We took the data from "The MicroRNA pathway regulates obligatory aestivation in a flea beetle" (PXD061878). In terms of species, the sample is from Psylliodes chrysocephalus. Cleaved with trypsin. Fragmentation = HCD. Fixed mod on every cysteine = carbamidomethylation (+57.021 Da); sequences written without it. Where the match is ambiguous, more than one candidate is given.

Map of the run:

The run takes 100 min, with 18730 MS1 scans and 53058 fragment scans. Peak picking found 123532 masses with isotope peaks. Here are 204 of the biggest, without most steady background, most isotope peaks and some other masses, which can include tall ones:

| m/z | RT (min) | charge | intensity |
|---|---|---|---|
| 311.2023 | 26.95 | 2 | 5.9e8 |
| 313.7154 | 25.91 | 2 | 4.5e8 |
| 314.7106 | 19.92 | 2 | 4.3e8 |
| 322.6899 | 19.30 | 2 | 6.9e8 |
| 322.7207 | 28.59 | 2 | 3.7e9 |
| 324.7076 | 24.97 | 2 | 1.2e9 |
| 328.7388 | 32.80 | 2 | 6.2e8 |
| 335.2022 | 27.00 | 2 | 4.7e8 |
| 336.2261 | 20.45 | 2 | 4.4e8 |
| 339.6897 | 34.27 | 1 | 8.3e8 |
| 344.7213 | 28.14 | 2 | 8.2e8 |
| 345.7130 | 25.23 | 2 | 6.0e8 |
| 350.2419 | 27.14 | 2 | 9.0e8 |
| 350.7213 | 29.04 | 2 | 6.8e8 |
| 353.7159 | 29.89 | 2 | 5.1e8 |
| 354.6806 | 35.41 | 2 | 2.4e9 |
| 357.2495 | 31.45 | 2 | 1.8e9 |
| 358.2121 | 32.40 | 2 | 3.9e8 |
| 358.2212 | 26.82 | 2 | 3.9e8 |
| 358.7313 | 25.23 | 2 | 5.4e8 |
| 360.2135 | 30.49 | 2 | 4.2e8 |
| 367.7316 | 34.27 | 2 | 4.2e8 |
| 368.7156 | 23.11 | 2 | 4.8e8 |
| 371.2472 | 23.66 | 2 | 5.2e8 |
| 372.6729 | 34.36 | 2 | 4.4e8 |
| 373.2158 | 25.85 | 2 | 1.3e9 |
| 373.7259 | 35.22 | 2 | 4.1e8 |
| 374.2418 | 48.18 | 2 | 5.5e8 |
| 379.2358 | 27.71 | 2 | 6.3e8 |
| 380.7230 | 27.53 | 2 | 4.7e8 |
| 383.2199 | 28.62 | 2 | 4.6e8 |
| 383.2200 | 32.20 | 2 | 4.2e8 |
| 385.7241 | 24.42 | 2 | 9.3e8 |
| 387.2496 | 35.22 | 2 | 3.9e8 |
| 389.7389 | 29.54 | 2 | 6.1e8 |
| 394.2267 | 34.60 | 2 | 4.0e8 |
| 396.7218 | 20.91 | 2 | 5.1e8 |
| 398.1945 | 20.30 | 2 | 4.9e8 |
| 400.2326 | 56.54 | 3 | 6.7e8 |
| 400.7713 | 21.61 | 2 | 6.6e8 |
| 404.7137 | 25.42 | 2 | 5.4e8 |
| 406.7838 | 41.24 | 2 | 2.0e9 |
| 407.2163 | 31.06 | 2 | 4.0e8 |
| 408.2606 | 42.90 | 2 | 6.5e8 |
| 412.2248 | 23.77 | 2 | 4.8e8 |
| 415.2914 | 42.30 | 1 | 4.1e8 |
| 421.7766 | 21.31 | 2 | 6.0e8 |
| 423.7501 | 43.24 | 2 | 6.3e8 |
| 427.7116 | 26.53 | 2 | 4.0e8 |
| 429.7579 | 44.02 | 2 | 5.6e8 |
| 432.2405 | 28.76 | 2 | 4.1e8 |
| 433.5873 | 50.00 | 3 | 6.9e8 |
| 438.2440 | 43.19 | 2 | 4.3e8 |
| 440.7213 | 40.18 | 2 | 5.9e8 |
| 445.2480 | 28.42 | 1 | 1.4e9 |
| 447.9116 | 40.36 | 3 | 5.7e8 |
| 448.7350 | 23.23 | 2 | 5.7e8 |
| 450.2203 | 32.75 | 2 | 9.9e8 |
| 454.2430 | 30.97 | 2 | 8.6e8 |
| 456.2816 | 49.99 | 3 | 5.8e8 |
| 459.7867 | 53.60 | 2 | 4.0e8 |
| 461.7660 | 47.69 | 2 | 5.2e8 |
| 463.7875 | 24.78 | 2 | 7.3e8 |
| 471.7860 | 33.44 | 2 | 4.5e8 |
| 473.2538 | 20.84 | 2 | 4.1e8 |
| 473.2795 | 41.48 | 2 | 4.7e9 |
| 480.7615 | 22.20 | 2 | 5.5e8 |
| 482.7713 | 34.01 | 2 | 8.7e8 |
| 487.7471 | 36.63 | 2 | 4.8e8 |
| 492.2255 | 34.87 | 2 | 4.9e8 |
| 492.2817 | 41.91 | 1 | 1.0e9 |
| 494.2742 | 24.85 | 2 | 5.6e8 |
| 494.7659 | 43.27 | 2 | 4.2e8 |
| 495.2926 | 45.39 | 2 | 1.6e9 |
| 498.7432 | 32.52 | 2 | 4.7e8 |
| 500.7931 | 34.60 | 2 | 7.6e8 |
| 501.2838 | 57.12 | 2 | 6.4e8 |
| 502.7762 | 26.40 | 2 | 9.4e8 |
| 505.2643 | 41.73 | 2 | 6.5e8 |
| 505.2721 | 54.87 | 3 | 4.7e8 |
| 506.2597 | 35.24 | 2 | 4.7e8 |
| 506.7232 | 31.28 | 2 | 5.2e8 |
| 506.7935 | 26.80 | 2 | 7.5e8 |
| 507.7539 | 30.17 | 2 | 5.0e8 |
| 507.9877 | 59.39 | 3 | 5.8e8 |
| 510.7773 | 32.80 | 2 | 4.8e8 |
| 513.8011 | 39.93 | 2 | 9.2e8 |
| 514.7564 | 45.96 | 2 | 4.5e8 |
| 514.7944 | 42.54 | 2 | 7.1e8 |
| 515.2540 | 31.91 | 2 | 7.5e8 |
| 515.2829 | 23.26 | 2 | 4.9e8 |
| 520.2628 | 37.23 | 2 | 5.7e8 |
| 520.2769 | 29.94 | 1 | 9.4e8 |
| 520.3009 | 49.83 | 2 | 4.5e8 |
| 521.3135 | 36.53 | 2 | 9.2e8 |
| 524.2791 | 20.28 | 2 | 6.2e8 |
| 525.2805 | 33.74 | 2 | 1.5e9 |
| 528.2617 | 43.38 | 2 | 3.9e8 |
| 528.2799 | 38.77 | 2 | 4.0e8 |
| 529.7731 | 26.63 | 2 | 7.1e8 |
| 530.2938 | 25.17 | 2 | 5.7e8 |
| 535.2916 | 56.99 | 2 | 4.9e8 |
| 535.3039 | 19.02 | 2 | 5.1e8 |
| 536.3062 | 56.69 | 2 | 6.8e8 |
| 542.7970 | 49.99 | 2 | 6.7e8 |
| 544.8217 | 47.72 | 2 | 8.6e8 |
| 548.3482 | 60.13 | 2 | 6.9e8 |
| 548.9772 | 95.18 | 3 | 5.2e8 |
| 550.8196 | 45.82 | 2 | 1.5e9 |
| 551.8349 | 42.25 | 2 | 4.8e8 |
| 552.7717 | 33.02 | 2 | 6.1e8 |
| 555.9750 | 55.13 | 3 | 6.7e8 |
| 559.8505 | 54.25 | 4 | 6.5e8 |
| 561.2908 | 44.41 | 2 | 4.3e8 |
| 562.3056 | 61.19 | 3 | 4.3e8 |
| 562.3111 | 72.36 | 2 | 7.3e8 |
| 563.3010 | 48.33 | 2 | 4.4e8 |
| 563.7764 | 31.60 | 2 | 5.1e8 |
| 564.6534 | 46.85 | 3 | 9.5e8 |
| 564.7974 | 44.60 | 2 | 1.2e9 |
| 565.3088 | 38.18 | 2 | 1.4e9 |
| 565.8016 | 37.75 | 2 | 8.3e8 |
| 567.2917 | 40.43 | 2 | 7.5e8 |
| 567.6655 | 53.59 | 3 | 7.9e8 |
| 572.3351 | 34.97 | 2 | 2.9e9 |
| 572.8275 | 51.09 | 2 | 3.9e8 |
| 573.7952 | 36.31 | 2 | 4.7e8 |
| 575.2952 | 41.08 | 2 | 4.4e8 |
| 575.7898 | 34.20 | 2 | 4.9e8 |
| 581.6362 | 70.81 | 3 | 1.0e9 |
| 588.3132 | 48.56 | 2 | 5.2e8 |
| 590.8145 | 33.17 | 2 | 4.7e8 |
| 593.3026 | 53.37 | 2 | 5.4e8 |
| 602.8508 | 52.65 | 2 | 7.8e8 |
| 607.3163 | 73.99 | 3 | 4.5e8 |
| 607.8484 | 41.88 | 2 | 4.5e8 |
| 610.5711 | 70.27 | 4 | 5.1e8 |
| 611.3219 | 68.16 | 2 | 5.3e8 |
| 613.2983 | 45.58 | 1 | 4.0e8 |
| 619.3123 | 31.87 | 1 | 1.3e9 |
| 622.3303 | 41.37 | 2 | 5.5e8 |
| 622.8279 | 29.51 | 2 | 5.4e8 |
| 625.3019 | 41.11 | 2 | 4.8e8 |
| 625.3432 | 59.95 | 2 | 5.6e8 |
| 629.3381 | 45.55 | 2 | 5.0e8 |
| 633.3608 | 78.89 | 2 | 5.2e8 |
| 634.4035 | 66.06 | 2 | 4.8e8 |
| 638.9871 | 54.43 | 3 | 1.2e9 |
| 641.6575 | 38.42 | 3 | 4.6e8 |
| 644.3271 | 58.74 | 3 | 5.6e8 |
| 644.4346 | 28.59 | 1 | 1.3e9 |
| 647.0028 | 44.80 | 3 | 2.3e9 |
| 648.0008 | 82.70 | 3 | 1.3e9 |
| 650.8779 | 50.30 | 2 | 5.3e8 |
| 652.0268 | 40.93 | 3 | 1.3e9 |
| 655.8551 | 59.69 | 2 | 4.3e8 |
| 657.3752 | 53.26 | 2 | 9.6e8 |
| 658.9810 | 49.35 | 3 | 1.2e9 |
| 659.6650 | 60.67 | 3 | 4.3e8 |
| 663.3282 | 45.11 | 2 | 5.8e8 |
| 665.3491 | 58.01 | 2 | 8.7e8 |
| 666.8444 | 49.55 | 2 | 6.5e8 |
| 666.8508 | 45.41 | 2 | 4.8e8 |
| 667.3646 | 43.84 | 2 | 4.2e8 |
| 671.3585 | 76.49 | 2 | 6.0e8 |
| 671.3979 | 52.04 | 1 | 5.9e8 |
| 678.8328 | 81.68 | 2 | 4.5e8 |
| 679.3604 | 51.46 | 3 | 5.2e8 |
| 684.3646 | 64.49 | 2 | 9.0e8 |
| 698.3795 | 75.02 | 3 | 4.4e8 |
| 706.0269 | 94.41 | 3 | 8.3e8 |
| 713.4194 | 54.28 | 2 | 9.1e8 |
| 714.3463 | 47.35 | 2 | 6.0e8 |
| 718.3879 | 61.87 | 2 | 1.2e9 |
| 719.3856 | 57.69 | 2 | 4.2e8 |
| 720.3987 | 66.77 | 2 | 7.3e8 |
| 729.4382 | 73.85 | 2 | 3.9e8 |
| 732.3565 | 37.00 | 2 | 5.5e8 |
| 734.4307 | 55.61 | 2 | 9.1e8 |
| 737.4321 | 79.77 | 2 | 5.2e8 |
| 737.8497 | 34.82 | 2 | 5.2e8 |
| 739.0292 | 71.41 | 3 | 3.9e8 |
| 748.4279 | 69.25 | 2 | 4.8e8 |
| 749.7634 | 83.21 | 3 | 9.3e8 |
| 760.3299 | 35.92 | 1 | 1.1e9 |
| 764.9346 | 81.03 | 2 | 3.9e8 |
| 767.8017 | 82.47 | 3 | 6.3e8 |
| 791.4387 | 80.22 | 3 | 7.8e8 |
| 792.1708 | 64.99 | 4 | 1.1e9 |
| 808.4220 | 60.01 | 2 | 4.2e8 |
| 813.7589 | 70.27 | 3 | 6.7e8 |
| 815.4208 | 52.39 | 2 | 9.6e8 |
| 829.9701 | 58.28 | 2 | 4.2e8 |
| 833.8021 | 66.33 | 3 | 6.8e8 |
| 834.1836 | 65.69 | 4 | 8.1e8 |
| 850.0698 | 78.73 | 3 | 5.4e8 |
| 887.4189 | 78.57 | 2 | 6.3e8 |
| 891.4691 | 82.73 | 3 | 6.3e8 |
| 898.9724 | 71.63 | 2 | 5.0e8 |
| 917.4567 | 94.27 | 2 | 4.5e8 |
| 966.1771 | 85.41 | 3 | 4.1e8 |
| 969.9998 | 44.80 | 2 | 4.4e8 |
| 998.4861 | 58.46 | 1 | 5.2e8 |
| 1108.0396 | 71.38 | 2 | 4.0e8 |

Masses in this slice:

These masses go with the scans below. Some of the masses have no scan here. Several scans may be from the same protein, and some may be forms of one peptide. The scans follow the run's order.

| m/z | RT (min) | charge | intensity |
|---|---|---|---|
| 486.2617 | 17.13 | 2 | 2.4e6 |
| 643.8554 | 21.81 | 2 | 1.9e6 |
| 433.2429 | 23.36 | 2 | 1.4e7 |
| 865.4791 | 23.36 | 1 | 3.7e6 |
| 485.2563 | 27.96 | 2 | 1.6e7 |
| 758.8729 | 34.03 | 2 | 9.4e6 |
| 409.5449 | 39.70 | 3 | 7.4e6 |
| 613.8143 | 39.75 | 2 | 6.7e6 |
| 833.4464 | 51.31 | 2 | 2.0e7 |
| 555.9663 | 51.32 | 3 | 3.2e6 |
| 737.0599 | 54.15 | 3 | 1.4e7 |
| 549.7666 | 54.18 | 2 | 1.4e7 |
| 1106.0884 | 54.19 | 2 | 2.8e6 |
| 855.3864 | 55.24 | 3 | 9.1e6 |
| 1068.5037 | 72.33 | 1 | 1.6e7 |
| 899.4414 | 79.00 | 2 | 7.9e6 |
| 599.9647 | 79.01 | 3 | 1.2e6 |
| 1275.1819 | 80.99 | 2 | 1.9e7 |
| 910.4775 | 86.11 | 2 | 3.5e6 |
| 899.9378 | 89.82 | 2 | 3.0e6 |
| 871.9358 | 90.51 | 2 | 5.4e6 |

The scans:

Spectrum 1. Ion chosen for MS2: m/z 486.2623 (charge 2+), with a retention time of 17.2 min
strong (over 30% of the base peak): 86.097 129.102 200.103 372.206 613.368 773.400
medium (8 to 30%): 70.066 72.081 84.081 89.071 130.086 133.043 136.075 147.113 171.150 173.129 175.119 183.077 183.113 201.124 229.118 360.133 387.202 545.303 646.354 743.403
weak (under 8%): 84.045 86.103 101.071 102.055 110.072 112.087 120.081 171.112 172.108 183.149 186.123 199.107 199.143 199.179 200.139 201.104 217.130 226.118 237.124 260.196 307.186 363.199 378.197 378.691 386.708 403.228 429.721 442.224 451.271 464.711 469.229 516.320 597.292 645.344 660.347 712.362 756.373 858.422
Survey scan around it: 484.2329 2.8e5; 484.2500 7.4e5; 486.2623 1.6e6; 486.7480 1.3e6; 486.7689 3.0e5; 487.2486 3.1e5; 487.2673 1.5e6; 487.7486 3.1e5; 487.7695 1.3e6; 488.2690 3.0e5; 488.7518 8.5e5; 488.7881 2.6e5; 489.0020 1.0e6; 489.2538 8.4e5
Putative IDs:
1. IDPTNGNIK (confidence 0.99)
Peak identities: y1 +K = 147.113; y2 +I = 260.196; y5 +NGN = 545.303; y6 +T = 646.354; y7 +P = 743.403; y7^2+ = 372.206; y8 +D = 858.422; y8^2+ = 429.721; b2 +ID = 229.118; y1-H2O = 129.102; y1-NH3 = 130.086; y7-H2O^2+ = 363.199; a2 = 201.124; internal PT-CO = 171.112; internal PT = 199.107; Imm-P = 70.066; Imm-K-NH3 = 84.081; Imm-L/I = 86.097

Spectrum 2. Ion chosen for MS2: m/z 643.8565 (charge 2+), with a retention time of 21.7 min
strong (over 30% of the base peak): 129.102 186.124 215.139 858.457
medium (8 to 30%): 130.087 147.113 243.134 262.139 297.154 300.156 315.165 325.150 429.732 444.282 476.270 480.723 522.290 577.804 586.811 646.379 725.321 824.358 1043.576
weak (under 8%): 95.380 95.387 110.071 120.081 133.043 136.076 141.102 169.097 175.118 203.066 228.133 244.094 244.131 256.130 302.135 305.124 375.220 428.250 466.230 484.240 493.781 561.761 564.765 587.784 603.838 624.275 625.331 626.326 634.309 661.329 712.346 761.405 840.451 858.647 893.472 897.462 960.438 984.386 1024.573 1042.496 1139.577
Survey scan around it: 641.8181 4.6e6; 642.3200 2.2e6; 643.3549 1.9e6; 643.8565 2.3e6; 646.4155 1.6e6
Putative IDs:
1. LEGKPDGLTIDK as its M+1 isotope (confidence 0.99)
Peak identities: y1 +K = 147.113; y2 +D = 262.139; y3 +I = 375.220; y4 +T = 476.270; y6 +GL = 646.379; y7 +D = 761.405; y8 +P = 858.457; y8^2+ = 429.732; y9^2+ +K = 493.781; y10 +G = 1043.576; y10^2+ = 522.290; y11^2+ +E = 586.811; b2 +LE = 243.134; b3 +G = 300.156; b4 +K = 428.250; b10 = 1024.573; y1-H2O = 129.102; y1-NH3 = 130.087; y2-H2O = 244.131; y8-H2O = 840.451; y11-H2O^2+ = 577.804; b9-H2O = 893.472; a2 = 215.139; internal GK = 186.124; internal EGK-H2O = 297.154; internal EGK = 315.165; internal PDGLT = 484.240

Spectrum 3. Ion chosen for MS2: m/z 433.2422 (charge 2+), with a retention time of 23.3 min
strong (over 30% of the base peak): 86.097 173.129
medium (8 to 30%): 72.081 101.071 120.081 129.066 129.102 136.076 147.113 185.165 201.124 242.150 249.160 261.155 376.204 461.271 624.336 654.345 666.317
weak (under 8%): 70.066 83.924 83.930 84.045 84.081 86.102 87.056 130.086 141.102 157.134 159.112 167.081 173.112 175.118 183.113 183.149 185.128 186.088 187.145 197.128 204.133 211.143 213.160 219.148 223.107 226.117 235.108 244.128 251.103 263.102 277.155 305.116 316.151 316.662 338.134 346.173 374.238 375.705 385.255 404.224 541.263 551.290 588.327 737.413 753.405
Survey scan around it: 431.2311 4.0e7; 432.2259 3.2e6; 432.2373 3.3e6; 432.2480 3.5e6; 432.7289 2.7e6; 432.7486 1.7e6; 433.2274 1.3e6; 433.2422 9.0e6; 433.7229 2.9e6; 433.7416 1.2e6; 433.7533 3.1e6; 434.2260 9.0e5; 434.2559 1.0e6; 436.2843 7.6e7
Putative IDs:
1. GALYSLNK (confidence 0.99)
Peak identities: y1 +K = 147.113; y2 +N = 261.155; y3 +L = 374.238; y4 +S = 461.271; y5 +Y = 624.336; y6 +L = 737.413; b2 +GA = 129.066; b3 +L = 242.150; y1-H2O = 129.102; y1-NH3 = 130.086; y2-NH3 = 244.128; a2 = 101.071; internal AL-CO = 157.134; internal SL-CO = 173.129; internal SL-H2O = 183.113; internal AL = 185.128; internal SL = 201.124; internal YS-CO = 223.107; internal LY-CO = 249.160; internal YS = 251.103; internal LY = 277.155; Imm-K-NH3 = 84.081; Imm-L/I = 86.097; Imm-N = 87.056; Imm-Y = 136.076

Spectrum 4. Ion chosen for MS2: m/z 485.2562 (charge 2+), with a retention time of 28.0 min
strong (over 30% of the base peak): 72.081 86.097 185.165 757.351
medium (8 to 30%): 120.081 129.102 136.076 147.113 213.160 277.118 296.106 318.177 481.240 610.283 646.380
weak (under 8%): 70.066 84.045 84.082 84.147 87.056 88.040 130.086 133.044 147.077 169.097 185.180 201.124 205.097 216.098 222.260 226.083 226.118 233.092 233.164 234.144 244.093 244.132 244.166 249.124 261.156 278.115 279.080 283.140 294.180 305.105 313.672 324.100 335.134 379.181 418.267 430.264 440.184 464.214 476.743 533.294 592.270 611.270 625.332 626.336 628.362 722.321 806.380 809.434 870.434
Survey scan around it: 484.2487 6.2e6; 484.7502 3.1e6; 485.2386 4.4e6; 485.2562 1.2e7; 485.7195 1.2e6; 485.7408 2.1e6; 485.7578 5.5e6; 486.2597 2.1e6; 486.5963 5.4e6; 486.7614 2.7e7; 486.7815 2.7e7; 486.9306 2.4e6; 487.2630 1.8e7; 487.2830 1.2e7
Putative IDs:
1. VIFEYGNK (confidence 0.99)
Peak identities: y1 +K = 147.113; y2 +N = 261.156; y3 +G = 318.177; y4 +Y = 481.240; y5 +E = 610.283; y6 +F = 757.351; y6^2+ = 379.181; y7 +I = 870.434; b2 +VI = 213.160; y1-H2O = 129.102; y1-NH3 = 130.086; y2-NH3 = 244.132; y4-NH3 = 464.214; y5-H2O = 592.270; a2 = 185.165; prec-NH3^2+ = 476.743; internal FE-CO = 249.124; internal FE = 277.118; internal YGN = 335.134; internal FEY = 440.184; Imm-V = 72.081; Imm-E-H2O = 84.045; Imm-K-NH3 = 84.082; Imm-L/I = 86.097; Imm-N = 87.056; Imm-F = 120.081; Imm-Y = 136.076

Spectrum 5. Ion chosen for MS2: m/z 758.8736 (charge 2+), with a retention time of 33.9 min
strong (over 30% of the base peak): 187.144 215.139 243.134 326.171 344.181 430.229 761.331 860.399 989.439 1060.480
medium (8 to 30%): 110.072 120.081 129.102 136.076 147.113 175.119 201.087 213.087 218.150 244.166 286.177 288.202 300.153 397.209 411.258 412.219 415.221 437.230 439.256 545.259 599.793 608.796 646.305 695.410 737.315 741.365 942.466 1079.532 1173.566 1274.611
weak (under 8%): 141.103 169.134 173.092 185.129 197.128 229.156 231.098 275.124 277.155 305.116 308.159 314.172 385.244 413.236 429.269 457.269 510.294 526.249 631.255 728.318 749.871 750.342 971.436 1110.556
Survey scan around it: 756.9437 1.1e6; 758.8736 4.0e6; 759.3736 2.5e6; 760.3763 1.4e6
Putative IDs:
1. IETIAEVDTDPDAK (confidence 0.99)
Peak identities: y1 +K = 147.113; y2 +A = 218.150; y4 +PD = 430.229; y5 +D = 545.259; y6 +T = 646.305; y7 +D = 761.331; y8 +V = 860.399; y9 +E = 989.439; y10 +A = 1060.480; y11 +I = 1173.566; y12 +T = 1274.611; b2 +IE = 243.134; b3 +T = 344.181; b4 +I = 457.269; y1-H2O = 129.102; y4-H2O = 412.219; y9-H2O = 971.436; b3-H2O = 326.171; b4-H2O = 439.256; b5-H2O = 510.294; a2 = 215.139; a4 = 429.269; prec-H2O^2+ = 749.871; internal AE-CO = 173.092; internal IA = 185.129; internal AE = 201.087; internal DP = 213.087; internal ET = 231.098; internal TIA = 286.177; internal AEV = 300.153; internal IAE = 314.172; internal ETIA = 415.221

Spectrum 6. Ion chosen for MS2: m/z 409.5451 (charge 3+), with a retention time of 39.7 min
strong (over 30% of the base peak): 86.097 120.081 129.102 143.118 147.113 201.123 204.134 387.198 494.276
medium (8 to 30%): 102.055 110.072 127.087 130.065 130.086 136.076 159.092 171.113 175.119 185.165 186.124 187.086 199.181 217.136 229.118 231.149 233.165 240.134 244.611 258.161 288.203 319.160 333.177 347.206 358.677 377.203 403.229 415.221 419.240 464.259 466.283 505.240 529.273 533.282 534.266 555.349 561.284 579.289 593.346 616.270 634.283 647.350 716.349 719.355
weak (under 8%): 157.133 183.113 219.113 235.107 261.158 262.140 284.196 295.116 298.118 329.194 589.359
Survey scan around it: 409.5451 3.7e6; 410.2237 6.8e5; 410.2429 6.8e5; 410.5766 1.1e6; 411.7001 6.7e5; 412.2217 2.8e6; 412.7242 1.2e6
Putative IDs:
1. KFAFVEWDGK (confidence 0.99)
Peak identities: y1 +K = 147.113; y2 +G = 204.134; y3 +D = 319.160; y4 +W = 505.240; y5 +E = 634.283; b3 +KFA = 347.206; b4 +F = 494.276; b5 +V = 593.346; y1-H2O = 129.102; y1-NH3 = 130.086; y2-H2O = 186.124; y4-NH3^2+ = 244.611; y5-H2O = 616.270; b2-H2O = 258.161; b3-H2O = 329.194; a4 = 466.283; Imm-E = 102.055; Imm-F = 120.081; Imm-W = 159.092

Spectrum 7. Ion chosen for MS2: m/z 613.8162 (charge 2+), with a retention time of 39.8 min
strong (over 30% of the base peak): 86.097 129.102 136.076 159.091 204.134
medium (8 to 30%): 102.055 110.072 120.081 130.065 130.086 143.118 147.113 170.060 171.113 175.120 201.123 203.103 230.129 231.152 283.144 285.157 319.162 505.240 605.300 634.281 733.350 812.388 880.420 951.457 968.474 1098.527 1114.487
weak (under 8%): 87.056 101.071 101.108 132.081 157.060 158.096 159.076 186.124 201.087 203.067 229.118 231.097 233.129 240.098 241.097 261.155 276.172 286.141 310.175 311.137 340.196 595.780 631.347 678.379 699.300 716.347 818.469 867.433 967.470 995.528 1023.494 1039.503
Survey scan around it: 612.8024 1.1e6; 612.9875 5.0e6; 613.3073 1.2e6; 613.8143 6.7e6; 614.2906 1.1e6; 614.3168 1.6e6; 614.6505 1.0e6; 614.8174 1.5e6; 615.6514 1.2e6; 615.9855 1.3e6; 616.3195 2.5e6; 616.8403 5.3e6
The same neutral mass as scan 6, in a different charge state and at about the same time. The peaks in common include scan 6's y1, y2, y3, y4 and y5.
Putative IDs:
1. KFAFVEWDGK (confidence 0.99)
Peak identities: y1 +K = 147.113; y2 +G = 204.134; y3 +D = 319.162; y4 +W = 505.240; y5 +E = 634.281; y6 +V = 733.350; y7 +F = 880.420; y8 +A = 951.457; y9 +F = 1098.527; b2 +KF = 276.172; b8 = 1023.494; y1-H2O = 129.102; y1-NH3 = 130.086; y2-H2O = 186.124; a1 = 101.108; prec-NH3^2+ = 605.300; Imm-E = 102.055; Imm-F = 120.081; Imm-W = 159.091

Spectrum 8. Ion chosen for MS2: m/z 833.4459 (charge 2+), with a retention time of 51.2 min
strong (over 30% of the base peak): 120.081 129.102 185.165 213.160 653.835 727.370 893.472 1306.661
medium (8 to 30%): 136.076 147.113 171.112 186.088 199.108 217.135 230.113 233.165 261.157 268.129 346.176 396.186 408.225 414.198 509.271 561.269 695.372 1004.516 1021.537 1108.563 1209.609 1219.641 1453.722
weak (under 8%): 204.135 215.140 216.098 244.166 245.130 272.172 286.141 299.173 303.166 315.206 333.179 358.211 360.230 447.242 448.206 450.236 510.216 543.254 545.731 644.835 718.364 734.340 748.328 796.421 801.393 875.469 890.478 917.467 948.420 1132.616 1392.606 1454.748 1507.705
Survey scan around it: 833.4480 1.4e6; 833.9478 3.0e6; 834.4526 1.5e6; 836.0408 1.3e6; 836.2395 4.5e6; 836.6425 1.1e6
Putative IDs:
1. IVFPTSQPTSVTFGGK (confidence 0.99)
Peak identities: y1 +K = 147.113; y2 +G = 204.135; y3 +G = 261.157; y4 +F = 408.225; y5 +T = 509.271; y7 +SV = 695.372; y8 +T = 796.421; y9 +P = 893.472; y9^2+ = 447.242; y10 +Q = 1021.537; y11 +S = 1108.563; y12 +T = 1209.609; y13 +P = 1306.661; y13^2+ = 653.835; y14 +F = 1453.722; y14^2+ = 727.370; b2 +IV = 213.160; b3 +F = 360.230; y1-H2O = 129.102; y9-H2O = 875.469; y13-H2O^2+ = 644.835; y14-H2O^2+ = 718.364; a2 = 185.165; internal PT-CO = 171.112; internal PT = 199.108; internal SQ = 216.098; internal FP-CO = 217.135; internal FP = 245.130; internal PTS-H2O = 268.129; internal PTS = 286.141; internal FPT = 346.176; internal PTSQ = 414.198; Imm-F = 120.081

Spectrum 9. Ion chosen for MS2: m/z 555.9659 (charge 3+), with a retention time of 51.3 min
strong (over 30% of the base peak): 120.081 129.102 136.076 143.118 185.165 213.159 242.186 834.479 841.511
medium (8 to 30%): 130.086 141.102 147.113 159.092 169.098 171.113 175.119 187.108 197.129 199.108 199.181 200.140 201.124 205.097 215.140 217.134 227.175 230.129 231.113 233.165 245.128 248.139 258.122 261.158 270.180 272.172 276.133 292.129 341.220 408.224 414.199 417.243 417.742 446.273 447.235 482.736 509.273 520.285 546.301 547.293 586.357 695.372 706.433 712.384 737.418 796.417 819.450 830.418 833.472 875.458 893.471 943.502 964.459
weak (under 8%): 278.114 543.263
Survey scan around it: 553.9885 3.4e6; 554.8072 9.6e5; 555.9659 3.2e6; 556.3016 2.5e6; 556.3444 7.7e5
The same neutral mass as scan 8, at another charge and at about the same time. Shared peaks include scan 8's y1, y3, y4, y5, y7, y8, y9 and y9^2+.
Putative IDs:
1. IVFPTSQPTSVTFGGK (confidence 0.99)
Peak identities: y1 +K = 147.113; y3 +GG = 261.158; y4 +F = 408.224; y5 +T = 509.273; y7 +SV = 695.372; y8 +T = 796.417; y9 +P = 893.471; y9^2+ = 447.235; b2 +IV = 213.159; y1-H2O = 129.102; y1-NH3 = 130.086; y2-NH3 = 187.108; y9-H2O = 875.458; a2 = 185.165; internal PTSQ = 414.199; Imm-F = 120.081

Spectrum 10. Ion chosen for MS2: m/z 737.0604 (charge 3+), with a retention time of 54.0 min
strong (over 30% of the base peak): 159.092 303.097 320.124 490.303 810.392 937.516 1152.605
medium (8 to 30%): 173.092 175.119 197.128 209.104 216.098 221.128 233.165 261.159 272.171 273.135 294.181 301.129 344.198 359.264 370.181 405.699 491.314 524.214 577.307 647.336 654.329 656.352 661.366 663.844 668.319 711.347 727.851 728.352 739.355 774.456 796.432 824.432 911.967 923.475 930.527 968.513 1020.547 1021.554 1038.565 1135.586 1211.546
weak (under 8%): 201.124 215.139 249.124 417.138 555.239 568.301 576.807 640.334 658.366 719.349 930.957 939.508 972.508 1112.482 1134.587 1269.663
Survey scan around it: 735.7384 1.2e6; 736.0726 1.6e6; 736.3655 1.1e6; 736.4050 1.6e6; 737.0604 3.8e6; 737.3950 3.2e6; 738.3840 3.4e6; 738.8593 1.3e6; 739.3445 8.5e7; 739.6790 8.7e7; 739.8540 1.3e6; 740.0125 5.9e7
Putative IDs:
1. AHSMQLAAIENLNENTILVK (confidence 0.90)
Peak identities: y3 +LVK = 359.264; y8 = 930.527; b2 +AH = 209.104; b5 +SMQ = 555.239; b6 +L = 668.319; b7 +A = 739.355; b7^2+ = 370.181; b8 +A = 810.392; b8^2+ = 405.699; b9 +I = 923.475; y11-NH3 = 1269.663

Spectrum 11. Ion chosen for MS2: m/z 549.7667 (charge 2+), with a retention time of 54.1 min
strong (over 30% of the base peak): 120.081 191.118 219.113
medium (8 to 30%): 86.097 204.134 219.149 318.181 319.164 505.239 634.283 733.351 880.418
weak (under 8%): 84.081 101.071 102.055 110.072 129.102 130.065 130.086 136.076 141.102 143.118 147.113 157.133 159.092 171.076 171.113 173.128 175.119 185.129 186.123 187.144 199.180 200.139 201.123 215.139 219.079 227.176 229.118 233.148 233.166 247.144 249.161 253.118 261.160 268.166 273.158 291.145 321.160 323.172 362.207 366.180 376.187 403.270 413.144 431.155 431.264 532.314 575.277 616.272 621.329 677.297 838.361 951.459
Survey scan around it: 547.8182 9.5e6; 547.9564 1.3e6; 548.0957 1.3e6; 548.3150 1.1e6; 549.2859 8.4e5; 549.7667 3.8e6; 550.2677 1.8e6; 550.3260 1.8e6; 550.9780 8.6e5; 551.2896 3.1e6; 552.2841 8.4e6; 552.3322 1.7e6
Against scan 6, the neutral mass is about 128.09 Da lighter. The peaks in common include that scan's y1, y2, y3, y4 and y5. Moved by the same mass: that scan's b3 to 219.113 (b2 here), b4 to 366.180 (b3 here).
Putative IDs:
1. FAFVEWDGK (confidence 0.99)
Peak identities: y1 +K = 147.113; y2 +G = 204.134; y3 +D = 319.164; y4 +W = 505.239; y5 +E = 634.283; y6 +V = 733.351; y7 +F = 880.418; y8 +A = 951.459; b2 +FA = 219.113; b3 +F = 366.180; y1-H2O = 129.102; y1-NH3 = 130.086; y2-H2O = 186.123; y5-H2O = 616.272; a2 = 191.118; internal VE-CO = 201.123; internal FV-CO = 219.149; internal VE = 229.118; internal FV = 247.144; internal AFV = 318.181; internal FVE = 376.187; internal EWD-H2O = 413.144; internal EWD = 431.155; Imm-K-NH3 = 84.081; Imm-E = 102.055; Imm-F = 120.081; Imm-W = 159.092

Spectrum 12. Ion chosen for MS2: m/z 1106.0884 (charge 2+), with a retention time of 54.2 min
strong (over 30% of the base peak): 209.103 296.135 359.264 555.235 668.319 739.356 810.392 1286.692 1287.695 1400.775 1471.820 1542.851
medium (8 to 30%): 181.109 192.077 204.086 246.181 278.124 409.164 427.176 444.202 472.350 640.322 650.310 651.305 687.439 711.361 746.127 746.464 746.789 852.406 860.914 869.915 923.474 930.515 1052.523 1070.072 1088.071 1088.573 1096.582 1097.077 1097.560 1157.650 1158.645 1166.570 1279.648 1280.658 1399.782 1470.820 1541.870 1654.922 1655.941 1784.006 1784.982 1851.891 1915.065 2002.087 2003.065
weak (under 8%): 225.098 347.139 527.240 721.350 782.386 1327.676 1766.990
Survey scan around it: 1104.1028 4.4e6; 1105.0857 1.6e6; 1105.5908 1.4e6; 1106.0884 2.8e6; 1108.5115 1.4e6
Putative IDs:
1. AHSMQLAAIENLNENTILVK as its M+2 isotope (confidence 0.99)
Peak identities: y2 +VK = 246.181; y3 +L = 359.264; y4 +I = 472.350; y6 +NT = 687.439; y8 +NE = 930.515; y10 +NL = 1157.650; y11 +E = 1286.692; y12 +I = 1399.782; y13 +A = 1470.820; y14 +A = 1541.870; y15 +L = 1654.922; b2 +AH = 209.103; b3 +S = 296.135; b4 +M = 427.176; b5 +Q = 555.235; b6 +L = 668.319; b7 +A = 739.356; b8 +A = 810.392; b9 +I = 923.474; b10 +E = 1052.523; b11 +N = 1166.570; b12 +L = 1279.648; b12^2+ = 640.322; b3-H2O = 278.124; b4-H2O = 409.164; b6-H2O = 650.310; b7-H2O = 721.350; a2 = 181.109; a5 = 527.240; a7 = 711.361; prec-NH3^2+ = 1096.582; internal HS = 225.098; internal SMQ = 347.139; prec-NH3^2+ isotope = 1097.077; y10 isotope = 1158.645; b12 isotope = 1280.658; y11 isotope = 1287.695; y12 isotope = 1400.775; y13 isotope = 1471.820

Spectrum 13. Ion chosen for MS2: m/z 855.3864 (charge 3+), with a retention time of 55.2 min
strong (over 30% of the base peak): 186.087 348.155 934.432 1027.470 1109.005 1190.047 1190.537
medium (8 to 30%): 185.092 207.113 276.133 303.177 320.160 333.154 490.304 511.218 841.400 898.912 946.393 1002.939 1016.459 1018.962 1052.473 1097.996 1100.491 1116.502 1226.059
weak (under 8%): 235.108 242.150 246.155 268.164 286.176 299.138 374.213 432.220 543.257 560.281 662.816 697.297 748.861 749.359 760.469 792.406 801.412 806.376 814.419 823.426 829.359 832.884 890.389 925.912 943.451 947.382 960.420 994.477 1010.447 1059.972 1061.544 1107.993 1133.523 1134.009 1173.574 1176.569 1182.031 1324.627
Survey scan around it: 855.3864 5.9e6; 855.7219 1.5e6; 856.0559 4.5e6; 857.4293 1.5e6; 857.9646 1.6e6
Putative IDs: no confident match

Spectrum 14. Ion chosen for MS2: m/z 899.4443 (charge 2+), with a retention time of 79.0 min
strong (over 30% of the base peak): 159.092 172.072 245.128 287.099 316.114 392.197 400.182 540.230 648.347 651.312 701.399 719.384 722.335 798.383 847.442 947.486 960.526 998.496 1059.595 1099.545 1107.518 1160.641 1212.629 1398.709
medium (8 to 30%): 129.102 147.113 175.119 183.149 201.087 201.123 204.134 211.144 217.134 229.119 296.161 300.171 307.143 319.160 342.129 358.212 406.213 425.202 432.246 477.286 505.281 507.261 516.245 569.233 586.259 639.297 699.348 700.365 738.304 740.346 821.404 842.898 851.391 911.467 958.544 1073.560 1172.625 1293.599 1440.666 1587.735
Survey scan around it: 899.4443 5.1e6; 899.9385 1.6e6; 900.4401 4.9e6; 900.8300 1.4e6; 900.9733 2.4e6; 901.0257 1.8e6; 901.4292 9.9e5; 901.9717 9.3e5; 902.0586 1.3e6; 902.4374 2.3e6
Putative IDs:
1. NGDLWLTSIFGSTVCK (confidence 0.99)
Peak identities: y1 +K = 147.113; y2 +C = 307.143; y3 +V = 406.213; y4 +T = 507.261; y6 +GS = 651.312; y7 +F = 798.383; y8 +I = 911.467; y9 +S = 998.496; y10 +T = 1099.545; y11 +L = 1212.629; y12 +W = 1398.709; b2 +NG = 172.072; b3 +D = 287.099; b4 +L = 400.182; b5 +W = 586.259; b6 +L = 699.348; y1-H2O = 129.102; b5-NH3 = 569.233; Imm-W = 159.092

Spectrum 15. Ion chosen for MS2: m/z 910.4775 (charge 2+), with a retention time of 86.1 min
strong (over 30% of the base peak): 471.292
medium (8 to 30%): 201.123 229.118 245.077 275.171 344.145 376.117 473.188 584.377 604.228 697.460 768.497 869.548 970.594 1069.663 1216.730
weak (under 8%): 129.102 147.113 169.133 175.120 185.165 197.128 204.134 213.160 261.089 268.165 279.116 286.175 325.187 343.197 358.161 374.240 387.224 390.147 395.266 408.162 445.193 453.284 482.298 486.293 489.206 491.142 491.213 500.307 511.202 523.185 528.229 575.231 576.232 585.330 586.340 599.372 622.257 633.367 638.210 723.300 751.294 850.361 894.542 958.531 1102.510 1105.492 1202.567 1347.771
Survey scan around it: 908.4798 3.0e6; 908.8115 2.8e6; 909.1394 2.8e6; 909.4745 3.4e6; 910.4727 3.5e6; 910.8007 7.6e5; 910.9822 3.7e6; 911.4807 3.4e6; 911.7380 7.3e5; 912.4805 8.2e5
Putative IDs:
1. DLDEMFVTTALIPVAGK (confidence 0.99)
Peak identities: y1 +K = 147.113; y2 +G = 204.134; y3 +A = 275.171; y4 +V = 374.240; y5 +P = 471.292; y6 +I = 584.377; y7 +L = 697.460; y8 +A = 768.497; y9 +T = 869.548; y10 +T = 970.594; y11 +V = 1069.663; y12 +F = 1216.730; y13 +M = 1347.771; b2 +DL = 229.118; b3 +D = 344.145; b4 +E = 473.188; b5 +M = 604.228; b6 +F = 751.294; b7 +V = 850.361; y1-H2O = 129.102; b10-H2O = 1105.492; a2 = 201.123; a4 = 445.193; a5 = 576.232; a6 = 723.300; internal PV-CO = 169.133; internal PV = 197.128; internal DE = 245.077; internal EM = 261.089; internal PVA = 268.165; internal MF = 279.116; internal TAL = 286.175; internal PVAG = 325.187; internal LDE = 358.161; internal DEM = 376.117; internal TTAL = 387.224; internal EMF-H2O = 390.147; internal ALIP = 395.266; internal EMF = 408.162; internal DEMF = 523.185

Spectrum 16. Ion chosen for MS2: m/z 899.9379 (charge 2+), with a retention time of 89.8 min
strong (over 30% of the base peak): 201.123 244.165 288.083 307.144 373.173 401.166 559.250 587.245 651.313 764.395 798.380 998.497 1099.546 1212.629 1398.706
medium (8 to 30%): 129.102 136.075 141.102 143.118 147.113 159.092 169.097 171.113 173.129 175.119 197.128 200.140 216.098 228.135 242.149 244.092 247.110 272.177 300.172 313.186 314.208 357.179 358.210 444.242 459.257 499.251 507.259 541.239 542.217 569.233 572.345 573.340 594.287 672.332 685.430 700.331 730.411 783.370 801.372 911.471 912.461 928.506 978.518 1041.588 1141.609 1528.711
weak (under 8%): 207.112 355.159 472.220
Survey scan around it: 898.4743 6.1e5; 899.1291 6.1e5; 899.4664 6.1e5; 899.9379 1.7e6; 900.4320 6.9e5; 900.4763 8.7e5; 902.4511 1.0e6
Against scan 14, this peptide measures about 0.99 Da heavier. Shared peaks include scan 14's y4, y6, y7, y8, y9, y10, y11 and y12. Moved by the same mass: that scan's b3 to 288.083, b4 to 401.166, b5 to 587.245, b6 to 700.331.
Putative IDs:
1. N(+0.98)GDLWLTSIFGSTVCK (confidence 0.99)
Peak identities: y1 +K = 147.113; y2 +C = 307.144; y4 +TV = 507.259; y5 +S = 594.287; y6 +G = 651.313; y7 +F = 798.380; y8 +I = 911.471; y9 +S = 998.497; y10 +T = 1099.546; y11 +L = 1212.629; y12 +W = 1398.706; b3 +N(+0.98)GD = 288.083; b4 +L = 401.166; b5 +W = 587.245; b6 +L = 700.331; b7 +T = 801.372; y1-H2O = 129.102; b5-H2O = 569.233; b7-H2O = 783.370; a4 = 373.173; a5 = 559.250; a6 = 672.332; internal SI-CO = 173.129; internal SI = 201.123; internal LW-CO = 272.177; internal LW = 300.172; internal GDLW = 472.220; Imm-W = 159.092

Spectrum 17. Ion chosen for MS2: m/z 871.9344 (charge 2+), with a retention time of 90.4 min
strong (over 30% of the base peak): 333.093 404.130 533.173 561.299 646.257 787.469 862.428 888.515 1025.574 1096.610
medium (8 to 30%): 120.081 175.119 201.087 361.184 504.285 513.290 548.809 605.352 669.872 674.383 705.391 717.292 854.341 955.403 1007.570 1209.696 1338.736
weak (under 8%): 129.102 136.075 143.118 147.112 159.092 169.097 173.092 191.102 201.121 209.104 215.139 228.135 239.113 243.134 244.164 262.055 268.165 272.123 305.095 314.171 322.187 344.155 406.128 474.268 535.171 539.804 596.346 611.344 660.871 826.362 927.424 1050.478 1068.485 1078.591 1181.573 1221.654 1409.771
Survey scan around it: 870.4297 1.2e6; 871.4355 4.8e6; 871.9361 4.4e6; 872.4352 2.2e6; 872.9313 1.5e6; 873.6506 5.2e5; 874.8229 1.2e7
Putative IDs: unassigned

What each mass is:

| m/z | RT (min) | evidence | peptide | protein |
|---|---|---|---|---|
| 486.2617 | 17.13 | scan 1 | IDPTNGNIK | SMP-30/Gluconolactonase/LRE-like region domain-containing protein (A0A9P0GCT3) |
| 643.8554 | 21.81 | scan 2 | LEGKPDGLTIDK as its M+1 isotope | SMP-30/Gluconolactonase/LRE-like region domain-containing protein (A0A9P0GCT3) |
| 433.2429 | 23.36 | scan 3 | GALYSLNK | SMP-30/Gluconolactonase/LRE-like region domain-containing protein (A0A9P0GCT3) |
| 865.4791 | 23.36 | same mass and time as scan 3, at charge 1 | GALYSLNK | SMP-30/Gluconolactonase/LRE-like region domain-containing protein (A0A9P0GCT3) |
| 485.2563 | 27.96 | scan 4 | VIFEYGNK | SMP-30/Gluconolactonase/LRE-like region domain-containing protein (A0A9P0GCT3) |
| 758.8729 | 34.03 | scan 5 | IETIAEVDTDPDAK | SMP-30/Gluconolactonase/LRE-like region domain-containing protein (A0A9P0GCT3) |
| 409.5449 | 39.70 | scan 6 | KFAFVEWDGK | SMP-30/Gluconolactonase/LRE-like region domain-containing protein (A0A9P0GCT3) |
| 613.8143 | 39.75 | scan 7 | KFAFVEWDGK | SMP-30/Gluconolactonase/LRE-like region domain-containing protein (A0A9P0GCT3) |
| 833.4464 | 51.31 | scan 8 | IVFPTSQPTSVTFGGK | SMP-30/Gluconolactonase/LRE-like region domain-containing protein (A0A9P0GCT3) |
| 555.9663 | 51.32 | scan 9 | IVFPTSQPTSVTFGGK | SMP-30/Gluconolactonase/LRE-like region domain-containing protein (A0A9P0GCT3) |
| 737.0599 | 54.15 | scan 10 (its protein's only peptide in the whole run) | AHSMQLAAIENLNENTILVK | C-type lectin domain-containing protein (A0A9P0G962) (rests on one peptide) |
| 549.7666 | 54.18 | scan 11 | FAFVEWDGK | SMP-30/Gluconolactonase/LRE-like region domain-containing protein (A0A9P0GCT3) |
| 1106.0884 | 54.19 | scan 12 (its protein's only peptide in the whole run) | AHSMQLAAIENLNENTILVK as its M+2 isotope | C-type lectin domain-containing protein (A0A9P0G962) (rests on one peptide) |
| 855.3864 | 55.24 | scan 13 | unassigned | - |
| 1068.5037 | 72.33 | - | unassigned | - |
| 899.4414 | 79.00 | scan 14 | NGDLWLTSIFGSTVCK | SMP-30/Gluconolactonase/LRE-like region domain-containing protein (A0A9P0GCT3) |
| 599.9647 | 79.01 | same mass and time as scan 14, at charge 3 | NGDLWLTSIFGSTVCK | SMP-30/Gluconolactonase/LRE-like region domain-containing protein (A0A9P0GCT3) |
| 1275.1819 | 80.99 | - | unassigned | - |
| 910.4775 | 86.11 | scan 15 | DLDEMFVTTALIPVAGK | SMP-30/Gluconolactonase/LRE-like region domain-containing protein (A0A9P0GCT3) |
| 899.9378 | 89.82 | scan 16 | N(+0.98)GDLWLTSIFGSTVCK | SMP-30/Gluconolactonase/LRE-like region domain-containing protein (A0A9P0GCT3) |
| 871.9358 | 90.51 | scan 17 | unassigned | - |

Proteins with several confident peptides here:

- Scans 1, 2, 3, 4, 5, 6, 7, 8, 9, 11, 14, 15 and 16: 10 peptides of SMP-30/Gluconolactonase/LRE-like region domain-containing protein (PSYICH_LOCUS5848, A0A9P0GCT3). These scans cover residues 18-27, 34-47, 81-88, 139-183 and 186-218 of its 245 residues.